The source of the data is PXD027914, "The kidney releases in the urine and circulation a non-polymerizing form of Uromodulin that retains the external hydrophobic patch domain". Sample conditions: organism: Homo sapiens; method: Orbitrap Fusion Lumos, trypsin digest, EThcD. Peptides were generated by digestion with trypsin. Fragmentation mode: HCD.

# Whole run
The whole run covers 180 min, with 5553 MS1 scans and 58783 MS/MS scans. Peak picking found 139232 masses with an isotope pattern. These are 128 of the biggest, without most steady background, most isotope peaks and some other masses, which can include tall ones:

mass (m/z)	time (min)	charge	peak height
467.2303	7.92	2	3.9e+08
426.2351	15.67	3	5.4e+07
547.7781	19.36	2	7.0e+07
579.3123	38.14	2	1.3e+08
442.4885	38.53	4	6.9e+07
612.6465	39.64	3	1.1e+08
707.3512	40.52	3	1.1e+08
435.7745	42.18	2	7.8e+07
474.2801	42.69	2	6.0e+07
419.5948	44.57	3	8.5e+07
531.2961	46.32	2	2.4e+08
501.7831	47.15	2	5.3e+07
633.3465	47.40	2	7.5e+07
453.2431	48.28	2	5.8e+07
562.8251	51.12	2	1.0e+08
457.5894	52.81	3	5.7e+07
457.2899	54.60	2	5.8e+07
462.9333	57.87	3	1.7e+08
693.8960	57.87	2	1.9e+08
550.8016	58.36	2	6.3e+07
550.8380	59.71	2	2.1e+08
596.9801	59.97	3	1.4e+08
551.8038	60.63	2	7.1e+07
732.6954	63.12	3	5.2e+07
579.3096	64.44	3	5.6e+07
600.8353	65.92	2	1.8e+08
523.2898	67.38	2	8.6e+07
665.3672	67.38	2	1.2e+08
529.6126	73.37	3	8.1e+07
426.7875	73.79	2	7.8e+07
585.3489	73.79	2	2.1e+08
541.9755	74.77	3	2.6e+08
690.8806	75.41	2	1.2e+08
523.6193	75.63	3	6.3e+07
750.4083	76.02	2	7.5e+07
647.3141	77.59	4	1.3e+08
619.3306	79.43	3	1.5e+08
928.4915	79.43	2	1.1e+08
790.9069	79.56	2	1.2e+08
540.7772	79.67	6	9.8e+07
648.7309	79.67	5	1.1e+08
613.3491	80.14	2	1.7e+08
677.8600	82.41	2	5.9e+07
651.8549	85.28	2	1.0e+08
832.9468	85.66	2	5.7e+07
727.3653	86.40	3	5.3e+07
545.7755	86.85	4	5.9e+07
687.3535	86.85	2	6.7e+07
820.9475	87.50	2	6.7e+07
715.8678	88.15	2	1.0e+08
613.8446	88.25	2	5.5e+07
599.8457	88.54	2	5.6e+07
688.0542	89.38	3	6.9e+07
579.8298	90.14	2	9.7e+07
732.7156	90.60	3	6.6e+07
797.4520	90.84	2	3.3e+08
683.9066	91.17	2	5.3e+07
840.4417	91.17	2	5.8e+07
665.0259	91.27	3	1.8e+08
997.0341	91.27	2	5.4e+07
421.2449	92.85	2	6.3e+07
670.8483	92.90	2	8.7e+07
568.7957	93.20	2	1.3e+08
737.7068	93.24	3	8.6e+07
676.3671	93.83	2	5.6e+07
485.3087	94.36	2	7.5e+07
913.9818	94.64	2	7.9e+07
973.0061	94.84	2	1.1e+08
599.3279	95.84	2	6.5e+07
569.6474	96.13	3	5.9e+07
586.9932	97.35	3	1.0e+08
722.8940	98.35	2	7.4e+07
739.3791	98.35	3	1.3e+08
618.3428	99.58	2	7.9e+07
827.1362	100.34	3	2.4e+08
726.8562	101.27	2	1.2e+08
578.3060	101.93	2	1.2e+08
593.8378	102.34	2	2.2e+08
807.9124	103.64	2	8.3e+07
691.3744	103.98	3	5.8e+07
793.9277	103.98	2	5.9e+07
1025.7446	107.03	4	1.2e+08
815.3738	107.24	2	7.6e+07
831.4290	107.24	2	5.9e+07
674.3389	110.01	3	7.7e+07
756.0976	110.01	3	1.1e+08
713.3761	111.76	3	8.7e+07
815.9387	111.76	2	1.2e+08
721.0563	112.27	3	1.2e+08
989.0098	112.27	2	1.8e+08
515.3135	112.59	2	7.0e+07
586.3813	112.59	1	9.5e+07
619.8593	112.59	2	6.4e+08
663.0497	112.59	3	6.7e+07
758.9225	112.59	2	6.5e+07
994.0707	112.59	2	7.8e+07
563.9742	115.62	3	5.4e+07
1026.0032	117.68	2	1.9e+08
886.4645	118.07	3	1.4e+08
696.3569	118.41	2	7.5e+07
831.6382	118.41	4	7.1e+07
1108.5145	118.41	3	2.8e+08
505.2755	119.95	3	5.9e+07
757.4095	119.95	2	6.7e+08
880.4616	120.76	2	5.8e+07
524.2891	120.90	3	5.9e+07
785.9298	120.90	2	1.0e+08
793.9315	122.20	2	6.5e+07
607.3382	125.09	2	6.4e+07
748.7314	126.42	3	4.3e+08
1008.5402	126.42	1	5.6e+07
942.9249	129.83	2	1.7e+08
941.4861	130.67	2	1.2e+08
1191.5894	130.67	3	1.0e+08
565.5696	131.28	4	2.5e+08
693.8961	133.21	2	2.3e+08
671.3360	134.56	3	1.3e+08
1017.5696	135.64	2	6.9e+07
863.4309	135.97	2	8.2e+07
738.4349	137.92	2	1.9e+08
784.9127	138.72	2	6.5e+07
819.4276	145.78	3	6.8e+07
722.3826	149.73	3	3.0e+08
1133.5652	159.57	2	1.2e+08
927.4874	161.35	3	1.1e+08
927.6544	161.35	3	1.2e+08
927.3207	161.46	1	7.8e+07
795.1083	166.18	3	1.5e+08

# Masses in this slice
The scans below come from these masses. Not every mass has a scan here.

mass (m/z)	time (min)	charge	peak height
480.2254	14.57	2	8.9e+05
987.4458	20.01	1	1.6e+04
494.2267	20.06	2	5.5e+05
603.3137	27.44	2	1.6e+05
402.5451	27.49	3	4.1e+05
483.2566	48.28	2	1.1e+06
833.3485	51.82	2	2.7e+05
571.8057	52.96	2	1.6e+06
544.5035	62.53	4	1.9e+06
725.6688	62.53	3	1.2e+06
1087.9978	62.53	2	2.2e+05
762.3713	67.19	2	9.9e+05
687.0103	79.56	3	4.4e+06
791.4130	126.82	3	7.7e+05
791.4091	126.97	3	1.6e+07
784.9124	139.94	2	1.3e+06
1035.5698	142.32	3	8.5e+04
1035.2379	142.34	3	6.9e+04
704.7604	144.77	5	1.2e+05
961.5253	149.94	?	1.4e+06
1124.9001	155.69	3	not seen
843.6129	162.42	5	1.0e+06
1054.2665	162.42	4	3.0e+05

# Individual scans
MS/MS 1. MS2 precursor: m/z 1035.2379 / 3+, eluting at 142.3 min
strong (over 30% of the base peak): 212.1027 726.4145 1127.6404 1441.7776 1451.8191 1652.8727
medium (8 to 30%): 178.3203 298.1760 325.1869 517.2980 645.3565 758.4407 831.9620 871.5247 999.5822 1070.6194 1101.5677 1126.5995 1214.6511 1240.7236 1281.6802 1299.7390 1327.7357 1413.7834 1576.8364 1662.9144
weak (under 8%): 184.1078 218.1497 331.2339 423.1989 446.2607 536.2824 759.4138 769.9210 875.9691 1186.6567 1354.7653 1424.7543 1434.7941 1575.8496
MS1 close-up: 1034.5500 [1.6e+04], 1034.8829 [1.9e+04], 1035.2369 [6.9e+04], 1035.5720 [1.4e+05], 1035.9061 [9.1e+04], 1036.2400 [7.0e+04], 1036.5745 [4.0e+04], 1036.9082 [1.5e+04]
Proposed sequence: TTIWTRPTGSLLNPNPNLGAQLLQADLAK
ID confidence: 0.50
Other possibilities: TTLWTRPTGSLLNPNPNLGAQLLQADLAK 0.50
Ions assigned (top candidate): 184.1078 = internal NP-CO, 212.1027 = internal NP, 218.1497 = y2, 298.1760 = b3-H2O, 325.1869 = internal LNP, 331.2339 = y3, 423.1989 = internal NPNP, 446.2607 = y4, 517.2980 = y5, 536.2824 = internal PNPNL, 645.3565 = y6, 726.4145 = y14^2+, 758.4407 = y7, 759.4138 = b6, 769.9210 = b14^2+, 831.9620 = y16^2+, 871.5247 = y8, 999.5822 = y9, 1070.6194 = y10, 1101.5677 = b10, 1127.6404 = y11, 1186.6567 = a11, 1214.6511 = b11, 1240.7236 = y12, 1299.7390 = a12, 1327.7357 = b12, 1354.7653 = y13, 1413.7834 = a13, 1424.7543 = b13-NH3, 1434.7941 = y14-NH3, 1441.7776 = b13, 1451.8191 = y14, 1652.8727 = b15, 1662.9144 = y16

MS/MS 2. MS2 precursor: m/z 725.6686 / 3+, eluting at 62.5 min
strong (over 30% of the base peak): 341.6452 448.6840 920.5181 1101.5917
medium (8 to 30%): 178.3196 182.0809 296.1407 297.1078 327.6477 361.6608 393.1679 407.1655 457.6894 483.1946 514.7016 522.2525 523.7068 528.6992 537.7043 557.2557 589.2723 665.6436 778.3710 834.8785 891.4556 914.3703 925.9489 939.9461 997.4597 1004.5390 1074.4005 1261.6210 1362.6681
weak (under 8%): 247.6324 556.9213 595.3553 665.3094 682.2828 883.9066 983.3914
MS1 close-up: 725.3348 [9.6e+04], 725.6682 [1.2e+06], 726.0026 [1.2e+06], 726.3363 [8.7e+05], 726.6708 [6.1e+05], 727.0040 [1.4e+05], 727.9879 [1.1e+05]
Proposed sequence: GRGGGHC(cam)MTC(cam)PIIRDPIDY
ID confidence: 0.99
Ions assigned: 182.0809 = y1, 297.1078 = y2, 341.6452 = b7^2+, 407.1655 = b8^2+, 448.6840 = b9-H2O^2+, 457.6894 = b9^2+, 522.2525 = b6, 528.6992 = b10-H2O^2+, 537.7043 = b10^2+, 595.3553 = internal PIIRD, 682.2828 = b7, 778.3710 = y6, 834.8785 = b15^2+, 891.4556 = y7, 914.3703 = b9, 939.9461 = b17^2+, 997.4597 = b18^2+, 1004.5390 = y8, 1074.4005 = b10, 1101.5917 = y9, 1261.6210 = y10, 1362.6681 = y11

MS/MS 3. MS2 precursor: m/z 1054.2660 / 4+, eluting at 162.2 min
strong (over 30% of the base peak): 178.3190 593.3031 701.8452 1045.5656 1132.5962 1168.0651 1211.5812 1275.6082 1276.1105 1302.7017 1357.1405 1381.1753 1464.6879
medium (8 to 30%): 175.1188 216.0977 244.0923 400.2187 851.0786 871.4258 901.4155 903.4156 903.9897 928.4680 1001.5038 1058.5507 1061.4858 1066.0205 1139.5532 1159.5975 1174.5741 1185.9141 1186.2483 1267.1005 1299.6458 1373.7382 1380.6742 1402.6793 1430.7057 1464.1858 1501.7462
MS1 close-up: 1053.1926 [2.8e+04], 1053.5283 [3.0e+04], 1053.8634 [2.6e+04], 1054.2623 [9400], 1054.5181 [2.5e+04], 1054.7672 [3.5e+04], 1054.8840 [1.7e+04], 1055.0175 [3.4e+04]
Proposed sequence: NETADKPFGTLIDVYQSGFEFIGHSMRPAPLSDPSSFR
ID confidence: 0.90
Ions assigned: 175.1188 = y1, 216.0977 = a2, 244.0923 = b2, 593.3031 = y5, 701.8452 = b13^2+, 871.4258 = y16^2+, 903.4156 = b8, 1001.5038 = y18^2+, 1061.4858 = b10, 1066.0205 = y19^2+, 1139.5532 = y20^2+, 1168.0651 = y21^2+, 1174.5741 = b11, 1185.9141 = y32^3+, 1186.2483 = y32^3+ 13C, 1211.5812 = y22^2+, 1267.1005 = y23-NH3^2+, 1275.6082 = y23^2+, 1276.1105 = y23^2+ 13C, 1357.1405 = y24^2+, 1402.6793 = b13, 1464.1858 = y26^2+, 1464.6879 = y26^2+ 13C, 1501.7462 = b14

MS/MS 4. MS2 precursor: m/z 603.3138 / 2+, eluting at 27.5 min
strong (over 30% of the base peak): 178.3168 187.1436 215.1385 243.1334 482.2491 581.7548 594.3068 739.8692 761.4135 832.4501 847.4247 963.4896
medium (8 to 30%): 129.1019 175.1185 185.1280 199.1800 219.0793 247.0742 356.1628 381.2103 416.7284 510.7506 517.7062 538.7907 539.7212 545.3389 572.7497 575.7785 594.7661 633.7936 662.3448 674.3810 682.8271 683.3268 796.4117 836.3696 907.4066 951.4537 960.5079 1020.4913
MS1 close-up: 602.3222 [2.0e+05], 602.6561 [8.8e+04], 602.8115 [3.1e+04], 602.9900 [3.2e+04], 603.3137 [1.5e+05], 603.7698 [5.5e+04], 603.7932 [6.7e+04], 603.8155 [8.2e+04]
Proposed sequence: ELMASEIKER
ID confidence: 0.99
Ions assigned: 175.1185 = y1, 215.1385 = a2, 243.1334 = b2, 356.1628 = b3-H2O, 381.2103 = y6^2+, 416.7284 = y7^2+, 482.2491 = y8^2+, 538.7907 = y9^2+, 545.3389 = y4, 594.3068 = prec-H2O^2+, 674.3810 = y5, 761.4135 = y6, 832.4501 = y7, 963.4896 = y8

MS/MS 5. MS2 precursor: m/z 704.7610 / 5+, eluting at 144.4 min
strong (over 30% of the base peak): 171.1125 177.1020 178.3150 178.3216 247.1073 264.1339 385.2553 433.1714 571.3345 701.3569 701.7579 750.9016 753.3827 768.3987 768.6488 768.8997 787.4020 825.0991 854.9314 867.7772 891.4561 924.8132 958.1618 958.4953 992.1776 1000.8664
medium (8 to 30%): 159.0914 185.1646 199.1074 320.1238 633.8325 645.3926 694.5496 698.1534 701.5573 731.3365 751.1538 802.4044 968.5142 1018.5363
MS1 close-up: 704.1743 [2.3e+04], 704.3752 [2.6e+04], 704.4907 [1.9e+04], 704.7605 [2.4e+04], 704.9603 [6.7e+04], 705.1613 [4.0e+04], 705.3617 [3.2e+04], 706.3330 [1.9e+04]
Proposed sequence: QYGTPTTVAELADHTLLGFTHTETLNHWPLR
ID confidence: 0.90
Ions assigned: 159.0914 = immonium W, 264.1339 = a2, 385.2553 = y3, 433.1714 = b4-NH3, 571.3345 = y4, 633.8325 = y10^2+, 701.3569 = prec-NH3^5+, 701.5573 = prec-NH3^5+ 13C, 701.7579 = prec-NH3^5+ 13C2, 731.3365 = b7-H2O, 854.9314 = y14^2+, 867.7772 = y22^3+, 891.4561 = y23^3+, 958.1618 = y25^3+, 958.4953 = y25^3+ 13C, 1018.5363 = y17^2+

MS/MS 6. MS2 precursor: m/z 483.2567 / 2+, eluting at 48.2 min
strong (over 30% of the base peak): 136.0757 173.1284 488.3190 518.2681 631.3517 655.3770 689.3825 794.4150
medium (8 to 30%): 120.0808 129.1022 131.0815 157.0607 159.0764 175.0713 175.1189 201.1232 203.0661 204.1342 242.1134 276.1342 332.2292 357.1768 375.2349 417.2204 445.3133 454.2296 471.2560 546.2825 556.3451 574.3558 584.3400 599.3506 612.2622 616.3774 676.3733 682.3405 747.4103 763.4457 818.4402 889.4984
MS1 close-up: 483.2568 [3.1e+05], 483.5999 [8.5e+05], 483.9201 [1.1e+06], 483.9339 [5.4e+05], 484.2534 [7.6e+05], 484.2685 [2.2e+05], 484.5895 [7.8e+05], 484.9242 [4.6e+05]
Proposed sequence: SDFQLVTR
ID confidence: 0.99
Ions assigned: 120.0808 = immonium F, 175.0713 = a2, 175.1189 = y1, 203.0661 = b2, 375.2349 = y3, 488.3190 = y4, 599.3506 = y5-NH3, 616.3774 = y5, 763.4457 = y6
Another precursor seems to contribute: KVDQLAYLTNQR, charge 3, m/z 483.60; its peaks: 417.2204 = y3, 471.2560 = b4, 518.2681 = y4, 584.3400 = b5, 631.3517 = y5, 655.3770 = b6, 794.4150 = y6, 818.4402 = b7

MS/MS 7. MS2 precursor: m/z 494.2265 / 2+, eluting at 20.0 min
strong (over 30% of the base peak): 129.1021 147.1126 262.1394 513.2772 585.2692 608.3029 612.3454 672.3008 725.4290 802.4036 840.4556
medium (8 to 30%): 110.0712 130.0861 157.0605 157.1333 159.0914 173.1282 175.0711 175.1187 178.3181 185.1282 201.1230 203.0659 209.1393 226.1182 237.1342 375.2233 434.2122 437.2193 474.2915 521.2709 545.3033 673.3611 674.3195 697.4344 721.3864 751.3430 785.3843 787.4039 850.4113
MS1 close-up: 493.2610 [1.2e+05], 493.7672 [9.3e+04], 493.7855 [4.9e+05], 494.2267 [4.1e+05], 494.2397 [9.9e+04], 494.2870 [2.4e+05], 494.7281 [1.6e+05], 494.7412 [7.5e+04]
Proposed sequence: SDISGSM(ox)FK
ID confidence: 0.99
Ions assigned: 129.1021 = y1-H2O, 130.0861 = y1-NH3, 147.1126 = y1, 175.0711 = a2, 203.0659 = b2, 521.2709 = y5-CH4SO, 585.2692 = y5, 608.3029 = y6-CH4SO, 672.3008 = y6, 721.3864 = y7-CH4SO, 785.3843 = y7
Another precursor seems to contribute: RQLDVLDK, charge 2, m/z 493.79; its peaks: 262.1394 = y2, 375.2233 = y3, 474.2915 = y4, 513.2772 = b4, 612.3454 = b5, 725.4290 = b6, 840.4556 = b7

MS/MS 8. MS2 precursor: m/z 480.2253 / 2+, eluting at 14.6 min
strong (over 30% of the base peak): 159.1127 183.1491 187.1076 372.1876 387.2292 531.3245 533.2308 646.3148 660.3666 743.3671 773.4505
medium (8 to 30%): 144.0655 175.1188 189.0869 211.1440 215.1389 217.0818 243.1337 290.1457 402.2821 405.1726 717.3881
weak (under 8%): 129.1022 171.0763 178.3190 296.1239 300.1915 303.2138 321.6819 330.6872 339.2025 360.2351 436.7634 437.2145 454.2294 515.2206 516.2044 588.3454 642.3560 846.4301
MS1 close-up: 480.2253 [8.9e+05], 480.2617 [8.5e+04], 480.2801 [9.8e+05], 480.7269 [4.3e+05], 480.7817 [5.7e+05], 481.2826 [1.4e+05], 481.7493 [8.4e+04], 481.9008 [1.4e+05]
Proposed sequence: DTPIQDDR
ID confidence: 0.99
Ions assigned: 175.1188 = y1, 189.0869 = a2, 217.0818 = b2, 290.1457 = y2, 296.1239 = b3-H2O, 339.2025 = internal PIQ, 372.1876 = y6^2+, 405.1726 = y3, 454.2294 = internal PIQD, 515.2206 = y4-H2O, 516.2044 = y4-NH3, 533.2308 = y4, 646.3148 = y5, 743.3671 = y6
Another precursor seems to contribute: SVIEEVKR, charge 2, m/z 480.28; its peaks: 187.1076 = b2, 300.1915 = b3, 303.2138 = y2, 402.2821 = y3, 531.3245 = y4, 660.3666 = y5, 773.4505 = y6

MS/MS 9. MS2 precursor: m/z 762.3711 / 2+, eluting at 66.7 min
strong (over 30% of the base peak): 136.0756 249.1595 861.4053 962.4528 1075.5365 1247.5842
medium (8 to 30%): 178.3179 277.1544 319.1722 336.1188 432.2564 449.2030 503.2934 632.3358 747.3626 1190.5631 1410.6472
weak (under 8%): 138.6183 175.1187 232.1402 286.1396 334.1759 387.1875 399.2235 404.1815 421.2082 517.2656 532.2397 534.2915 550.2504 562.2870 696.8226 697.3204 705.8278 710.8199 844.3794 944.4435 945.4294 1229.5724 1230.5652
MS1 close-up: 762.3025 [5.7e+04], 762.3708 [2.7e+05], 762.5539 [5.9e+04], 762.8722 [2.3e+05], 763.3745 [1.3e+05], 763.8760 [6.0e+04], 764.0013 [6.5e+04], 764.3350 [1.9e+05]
Proposed sequence: LYGDLTNDEAISGR
ID confidence: 0.99
Ions assigned: 136.0756 = immonium Y, 175.1187 = y1, 232.1402 = y2, 249.1595 = a2, 277.1544 = b2, 286.1396 = internal GDL, 319.1722 = y3, 334.1759 = b3, 336.1188 = internal YGD, 387.1875 = internal GDLT, 421.2082 = a4, 432.2564 = y4, 449.2030 = b4, 503.2934 = y5, 534.2915 = a5, 562.2870 = b5, 632.3358 = y6, 696.8226 = y13-H2O^2+, 697.3204 = y13-NH3^2+, 705.8278 = y13^2+, 747.3626 = y7, 844.3794 = y8-NH3, 861.4053 = y8, 944.4435 = y9-H2O, 945.4294 = y9-NH3, 962.4528 = y9, 1075.5365 = y10, 1190.5631 = y11, 1229.5724 = y12-H2O, 1230.5652 = y12-NH3, 1247.5842 = y12, 1410.6472 = y13

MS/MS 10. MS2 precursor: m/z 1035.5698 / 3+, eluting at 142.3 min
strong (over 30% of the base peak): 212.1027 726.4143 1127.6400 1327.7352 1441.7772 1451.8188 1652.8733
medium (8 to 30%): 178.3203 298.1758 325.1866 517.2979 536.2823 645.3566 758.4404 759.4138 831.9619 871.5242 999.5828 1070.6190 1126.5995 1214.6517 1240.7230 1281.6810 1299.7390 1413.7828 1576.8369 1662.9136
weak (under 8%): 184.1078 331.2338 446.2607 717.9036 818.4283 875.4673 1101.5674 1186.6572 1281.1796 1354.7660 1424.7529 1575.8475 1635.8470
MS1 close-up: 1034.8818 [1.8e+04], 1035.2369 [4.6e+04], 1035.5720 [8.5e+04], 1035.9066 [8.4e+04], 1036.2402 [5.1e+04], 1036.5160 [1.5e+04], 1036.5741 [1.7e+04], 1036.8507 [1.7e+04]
Proposed sequence: TTIWTRPTGSLLNPNPNLGAQLLQADLAK with an M+1 precursor
ID confidence: 0.75
Other possibilities: TTLWTRPTGSLLNPNPNLGAQLLQADLAK with an M+1 precursor 0.20
Ions assigned (top candidate): 184.1078 = internal NP-CO, 212.1027 = internal NP, 298.1758 = b3-H2O, 325.1866 = internal LNP, 331.2338 = y3, 446.2607 = y4, 517.2979 = y5, 536.2823 = internal PNPNL, 645.3566 = y6, 717.9036 = y14-NH3^2+, 726.4143 = y14^2+, 758.4404 = y7, 759.4138 = b6, 818.4283 = b15-NH3^2+, 831.9619 = y16^2+, 871.5242 = y8, 875.4673 = b16^2+, 999.5828 = y9, 1070.6190 = y10, 1101.5674 = b10, 1127.6400 = y11, 1186.6572 = a11, 1214.6517 = b11, 1240.7230 = y12, 1299.7390 = a12, 1327.7352 = b12, 1354.7660 = y13, 1413.7828 = a13, 1424.7529 = b13-NH3, 1441.7772 = b13, 1451.8188 = y14, 1635.8470 = b15-NH3, 1652.8733 = b15, 1662.9136 = y16

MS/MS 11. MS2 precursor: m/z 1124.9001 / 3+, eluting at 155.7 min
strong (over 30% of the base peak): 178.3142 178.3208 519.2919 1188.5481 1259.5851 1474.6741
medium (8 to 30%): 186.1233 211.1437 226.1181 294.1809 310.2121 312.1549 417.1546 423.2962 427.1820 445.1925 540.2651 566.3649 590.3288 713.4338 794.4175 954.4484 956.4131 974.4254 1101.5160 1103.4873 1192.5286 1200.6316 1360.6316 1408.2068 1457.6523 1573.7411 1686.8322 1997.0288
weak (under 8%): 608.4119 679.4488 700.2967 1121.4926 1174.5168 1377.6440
Proposed sequence: ESIDLC(cam)QQFAGKPLVIVNTASFC(cam)GFAPQFK
ID confidence: 0.99
Ions assigned: 186.1233 = internal GK, 211.1437 = internal PL, 226.1181 = internal PQ, 294.1809 = y2, 310.2121 = internal PLV, 312.1549 = b3-H2O, 417.1546 = internal C(cam)QQ, 423.2962 = internal PLVI, 427.1820 = b4-H2O, 445.1925 = b4, 519.2919 = y4, 540.2651 = b5-H2O, 590.3288 = y5, 700.2967 = b6-H2O, 794.4175 = y7, 954.4484 = y8, 956.4131 = b8-H2O, 974.4254 = b8, 1101.5160 = y9, 1103.4873 = b9-H2O, 1121.4926 = b9, 1174.5168 = b10-H2O, 1188.5481 = y10, 1192.5286 = b10, 1259.5851 = y11, 1360.6316 = y12, 1377.6440 = b12, 1408.2068 = y25^2+, 1573.7411 = y14, 1686.8322 = prec^2+

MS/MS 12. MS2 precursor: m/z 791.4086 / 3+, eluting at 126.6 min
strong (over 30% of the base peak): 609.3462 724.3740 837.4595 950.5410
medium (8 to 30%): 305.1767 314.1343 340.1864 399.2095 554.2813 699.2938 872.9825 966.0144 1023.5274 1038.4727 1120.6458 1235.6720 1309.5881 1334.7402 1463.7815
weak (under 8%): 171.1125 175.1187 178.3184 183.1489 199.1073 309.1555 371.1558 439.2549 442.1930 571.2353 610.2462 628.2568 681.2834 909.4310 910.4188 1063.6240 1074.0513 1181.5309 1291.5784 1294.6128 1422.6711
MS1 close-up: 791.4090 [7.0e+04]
Proposed sequence: AGPTDGEAPIEVDGLILDPISHR
ID confidence: 0.99
Ions assigned: 171.1125 = internal GL, 175.1187 = y1, 199.1073 = internal PT, 305.1767 = y5^2+, 309.1555 = b4-H2O, 314.1343 = internal PTD, 340.1864 = internal PIE, 371.1558 = internal GPTD, 399.2095 = y3, 439.2549 = internal PIEV, 442.1930 = b5, 554.2813 = internal PIEVD, 571.2353 = internal PTDGEA, 609.3462 = y5, 610.2462 = b7-H2O, 628.2568 = b7, 681.2834 = b8-H2O, 699.2938 = b8, 724.3740 = y6, 837.4595 = y7, 872.9825 = y16^2+, 909.4310 = b10, 950.5410 = y8, 966.0144 = y18^2+, 1023.5274 = y19^2+, 1038.4727 = b11, 1063.6240 = y9, 1074.0513 = y20^2+, 1120.6458 = y10, 1235.6720 = y11, 1291.5784 = b14-H2O, 1309.5881 = b14, 1334.7402 = y12, 1422.6711 = b15, 1463.7815 = y13

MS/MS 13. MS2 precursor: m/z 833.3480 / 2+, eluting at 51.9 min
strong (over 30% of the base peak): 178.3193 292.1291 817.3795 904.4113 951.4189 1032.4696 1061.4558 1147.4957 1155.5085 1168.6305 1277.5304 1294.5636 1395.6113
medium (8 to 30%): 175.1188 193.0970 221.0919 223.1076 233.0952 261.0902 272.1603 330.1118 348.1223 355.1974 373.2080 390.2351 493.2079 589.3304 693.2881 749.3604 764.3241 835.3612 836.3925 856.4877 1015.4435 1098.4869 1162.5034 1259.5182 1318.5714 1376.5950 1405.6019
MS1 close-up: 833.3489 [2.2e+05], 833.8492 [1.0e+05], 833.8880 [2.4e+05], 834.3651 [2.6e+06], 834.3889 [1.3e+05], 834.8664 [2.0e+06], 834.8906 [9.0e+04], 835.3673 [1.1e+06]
Proposed sequence: MESYGFDSC(cam)AQTAAK
ID confidence: 0.99
Ions assigned: 233.0952 = a2, 261.0902 = b2, 272.1603 = y3-NH3, 330.1118 = b3-H2O, 348.1223 = b3, 373.2080 = y4-NH3, 390.2351 = y4, 589.3304 = y6, 749.3604 = y7, 836.3925 = y8, 951.4189 = y9, 1098.4869 = y10, 1155.5085 = y11, 1318.5714 = y12, 1405.6019 = y13
Another precursor seems to contribute: TGLTFDQSPTNNTDR, charge 2, m/z 833.89; its peaks: 175.1188 = y1, 817.3795 = y7, 904.4113 = y8, 1032.4696 = y9, 1147.4957 = y10, 1294.5636 = y11, 1395.6113 = y12

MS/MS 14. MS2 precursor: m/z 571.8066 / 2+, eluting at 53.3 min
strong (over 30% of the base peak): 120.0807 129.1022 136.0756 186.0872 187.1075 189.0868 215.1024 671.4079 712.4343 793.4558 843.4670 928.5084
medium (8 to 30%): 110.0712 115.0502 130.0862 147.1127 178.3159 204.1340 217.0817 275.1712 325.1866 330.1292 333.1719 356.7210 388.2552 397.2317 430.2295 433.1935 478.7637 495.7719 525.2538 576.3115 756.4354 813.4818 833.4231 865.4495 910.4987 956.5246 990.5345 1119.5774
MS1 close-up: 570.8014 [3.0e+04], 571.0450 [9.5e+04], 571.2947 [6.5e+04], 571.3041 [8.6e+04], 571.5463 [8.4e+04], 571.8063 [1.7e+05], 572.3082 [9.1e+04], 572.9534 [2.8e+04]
Proposed sequence: DVDTPQVLAGK
ID confidence: 0.99
Ions assigned: 129.1022 = y1-H2O, 130.0862 = y1-NH3, 147.1127 = y1, 187.1075 = a2, 204.1340 = y2, 215.1024 = b2, 275.1712 = y3, 325.1866 = internal PQV, 330.1292 = b3, 356.7210 = y7^2+, 388.2552 = y4, 712.4343 = y7, 813.4818 = y8, 910.4987 = y9-H2O, 928.5084 = y9
Another precursor seems to contribute: SEKNPHGDIAIEFSGLRPGEK, charge 4, m/z 571.05; its peaks: 217.0817 = b2, 430.2295 = y4, 756.4354 = y7, 843.4670 = y8, 990.5345 = y9, 1119.5774 = y10

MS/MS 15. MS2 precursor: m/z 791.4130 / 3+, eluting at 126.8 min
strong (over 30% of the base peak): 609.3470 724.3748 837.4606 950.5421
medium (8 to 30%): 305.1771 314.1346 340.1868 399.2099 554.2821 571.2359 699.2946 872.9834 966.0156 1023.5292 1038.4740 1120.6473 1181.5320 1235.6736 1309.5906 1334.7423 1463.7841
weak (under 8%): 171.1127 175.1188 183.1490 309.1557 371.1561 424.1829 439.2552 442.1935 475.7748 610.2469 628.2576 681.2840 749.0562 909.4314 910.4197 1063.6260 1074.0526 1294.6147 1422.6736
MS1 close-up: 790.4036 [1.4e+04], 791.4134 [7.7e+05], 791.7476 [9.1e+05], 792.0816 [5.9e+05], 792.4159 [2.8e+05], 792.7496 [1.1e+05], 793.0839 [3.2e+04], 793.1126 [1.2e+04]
Same precursor as scan 12 and at about the same time. Shared peaks include that scan's y10, y11, y12, y13, y16^2+, y18^2+, y19^2+ and y20^2+.
Proposed sequence: AGPTDGEAPIEVDGLILDPISHR
ID confidence: 0.90
Ions assigned: 171.1127 = internal GL, 175.1188 = y1, 305.1771 = y5^2+, 309.1557 = b4-H2O, 314.1346 = internal PTD, 340.1868 = internal PIE, 371.1561 = internal GPTD, 399.2099 = y3, 424.1829 = b5-H2O, 439.2552 = internal PIEV, 442.1935 = b5, 475.7748 = y8^2+, 554.2821 = internal PIEVD, 571.2359 = internal PTDGEA, 609.3470 = y5, 610.2469 = b7-H2O, 628.2576 = b7, 681.2840 = b8-H2O, 699.2946 = b8, 724.3748 = y6, 837.4606 = y7, 872.9834 = y16^2+, 909.4314 = b10, 950.5421 = y8, 966.0156 = y18^2+, 1023.5292 = y19^2+, 1038.4740 = b11, 1063.6260 = y9, 1074.0526 = y20^2+, 1120.6473 = y10, 1235.6736 = y11, 1309.5906 = b14, 1334.7423 = y12, 1422.6736 = b15, 1463.7841 = y13

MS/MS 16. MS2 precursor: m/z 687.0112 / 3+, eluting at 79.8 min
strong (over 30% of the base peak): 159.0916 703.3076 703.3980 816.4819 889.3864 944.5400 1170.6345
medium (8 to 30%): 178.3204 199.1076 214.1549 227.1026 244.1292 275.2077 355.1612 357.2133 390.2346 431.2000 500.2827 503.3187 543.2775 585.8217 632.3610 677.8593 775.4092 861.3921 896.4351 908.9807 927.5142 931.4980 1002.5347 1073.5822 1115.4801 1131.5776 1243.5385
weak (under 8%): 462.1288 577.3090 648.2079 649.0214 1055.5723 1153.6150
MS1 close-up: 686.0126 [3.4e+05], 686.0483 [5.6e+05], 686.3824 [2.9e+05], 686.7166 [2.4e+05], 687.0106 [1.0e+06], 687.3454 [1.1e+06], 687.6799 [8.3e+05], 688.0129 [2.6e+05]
Proposed sequence: KLDGEC(cam)WPEQLAELDKK
ID confidence: 0.98
Ions assigned: 159.0916 = immonium W, 199.1076 = b4-NH3^2+, 227.1026 = internal PE, 244.1292 = internal DK, 275.2077 = y2, 355.1612 = internal PEQ, 357.2133 = b3, 390.2346 = y3, 462.1288 = internal DGEC(cam), 503.3187 = y4, 543.2775 = b5, 577.3090 = y10-NH3^2+, 585.8217 = y10^2+, 632.3610 = y5, 703.3076 = b6, 703.3980 = y6, 816.4819 = y7, 861.3921 = a7, 889.3864 = b7, 927.5142 = y8-NH3, 944.5400 = y8, 1055.5723 = y9-H2O, 1073.5822 = y9, 1115.4801 = b9, 1153.6150 = y10-NH3, 1170.6345 = y10, 1243.5385 = b10

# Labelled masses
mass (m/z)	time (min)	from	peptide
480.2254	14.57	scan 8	DTPIQDDR
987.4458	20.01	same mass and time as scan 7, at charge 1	SDISGSM(ox)FK
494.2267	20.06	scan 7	SDISGSM(ox)FK
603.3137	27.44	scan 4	ELMASEIKER
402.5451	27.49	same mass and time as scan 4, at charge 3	ELMASEIKER
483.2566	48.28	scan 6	SDFQLVTR
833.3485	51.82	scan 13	MESYGFDSC(cam)AQTAAK
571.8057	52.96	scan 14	DVDTPQVLAGK
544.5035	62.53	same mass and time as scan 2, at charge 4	GRGGGHC(cam)MTC(cam)PIIRDPIDY
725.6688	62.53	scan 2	GRGGGHC(cam)MTC(cam)PIIRDPIDY
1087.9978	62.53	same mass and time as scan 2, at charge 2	GRGGGHC(cam)MTC(cam)PIIRDPIDY
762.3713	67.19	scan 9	LYGDLTNDEAISGR
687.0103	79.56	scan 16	KLDGEC(cam)WPEQLAELDKK
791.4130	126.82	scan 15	AGPTDGEAPIEVDGLILDPISHR
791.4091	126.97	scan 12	AGPTDGEAPIEVDGLILDPISHR
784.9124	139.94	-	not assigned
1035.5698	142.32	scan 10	TTIWTRPTGSLLNPNPNLGAQLLQADLAK with an M+1 precursor (I or L uncertain)
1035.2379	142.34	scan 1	TTIWTRPTGSLLNPNPNLGAQLLQADLAK (I or L uncertain)
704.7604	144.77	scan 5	QYGTPTTVAELADHTLLGFTHTETLNHWPLR
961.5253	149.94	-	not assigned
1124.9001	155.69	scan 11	ESIDLC(cam)QQFAGKPLVIVNTASFC(cam)GFAPQFK
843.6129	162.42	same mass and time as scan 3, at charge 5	NETADKPFGTLIDVYQSGFEFIGHSMRPAPLSDPSSFR
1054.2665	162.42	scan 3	NETADKPFGTLIDVYQSGFEFIGHSMRPAPLSDPSSFR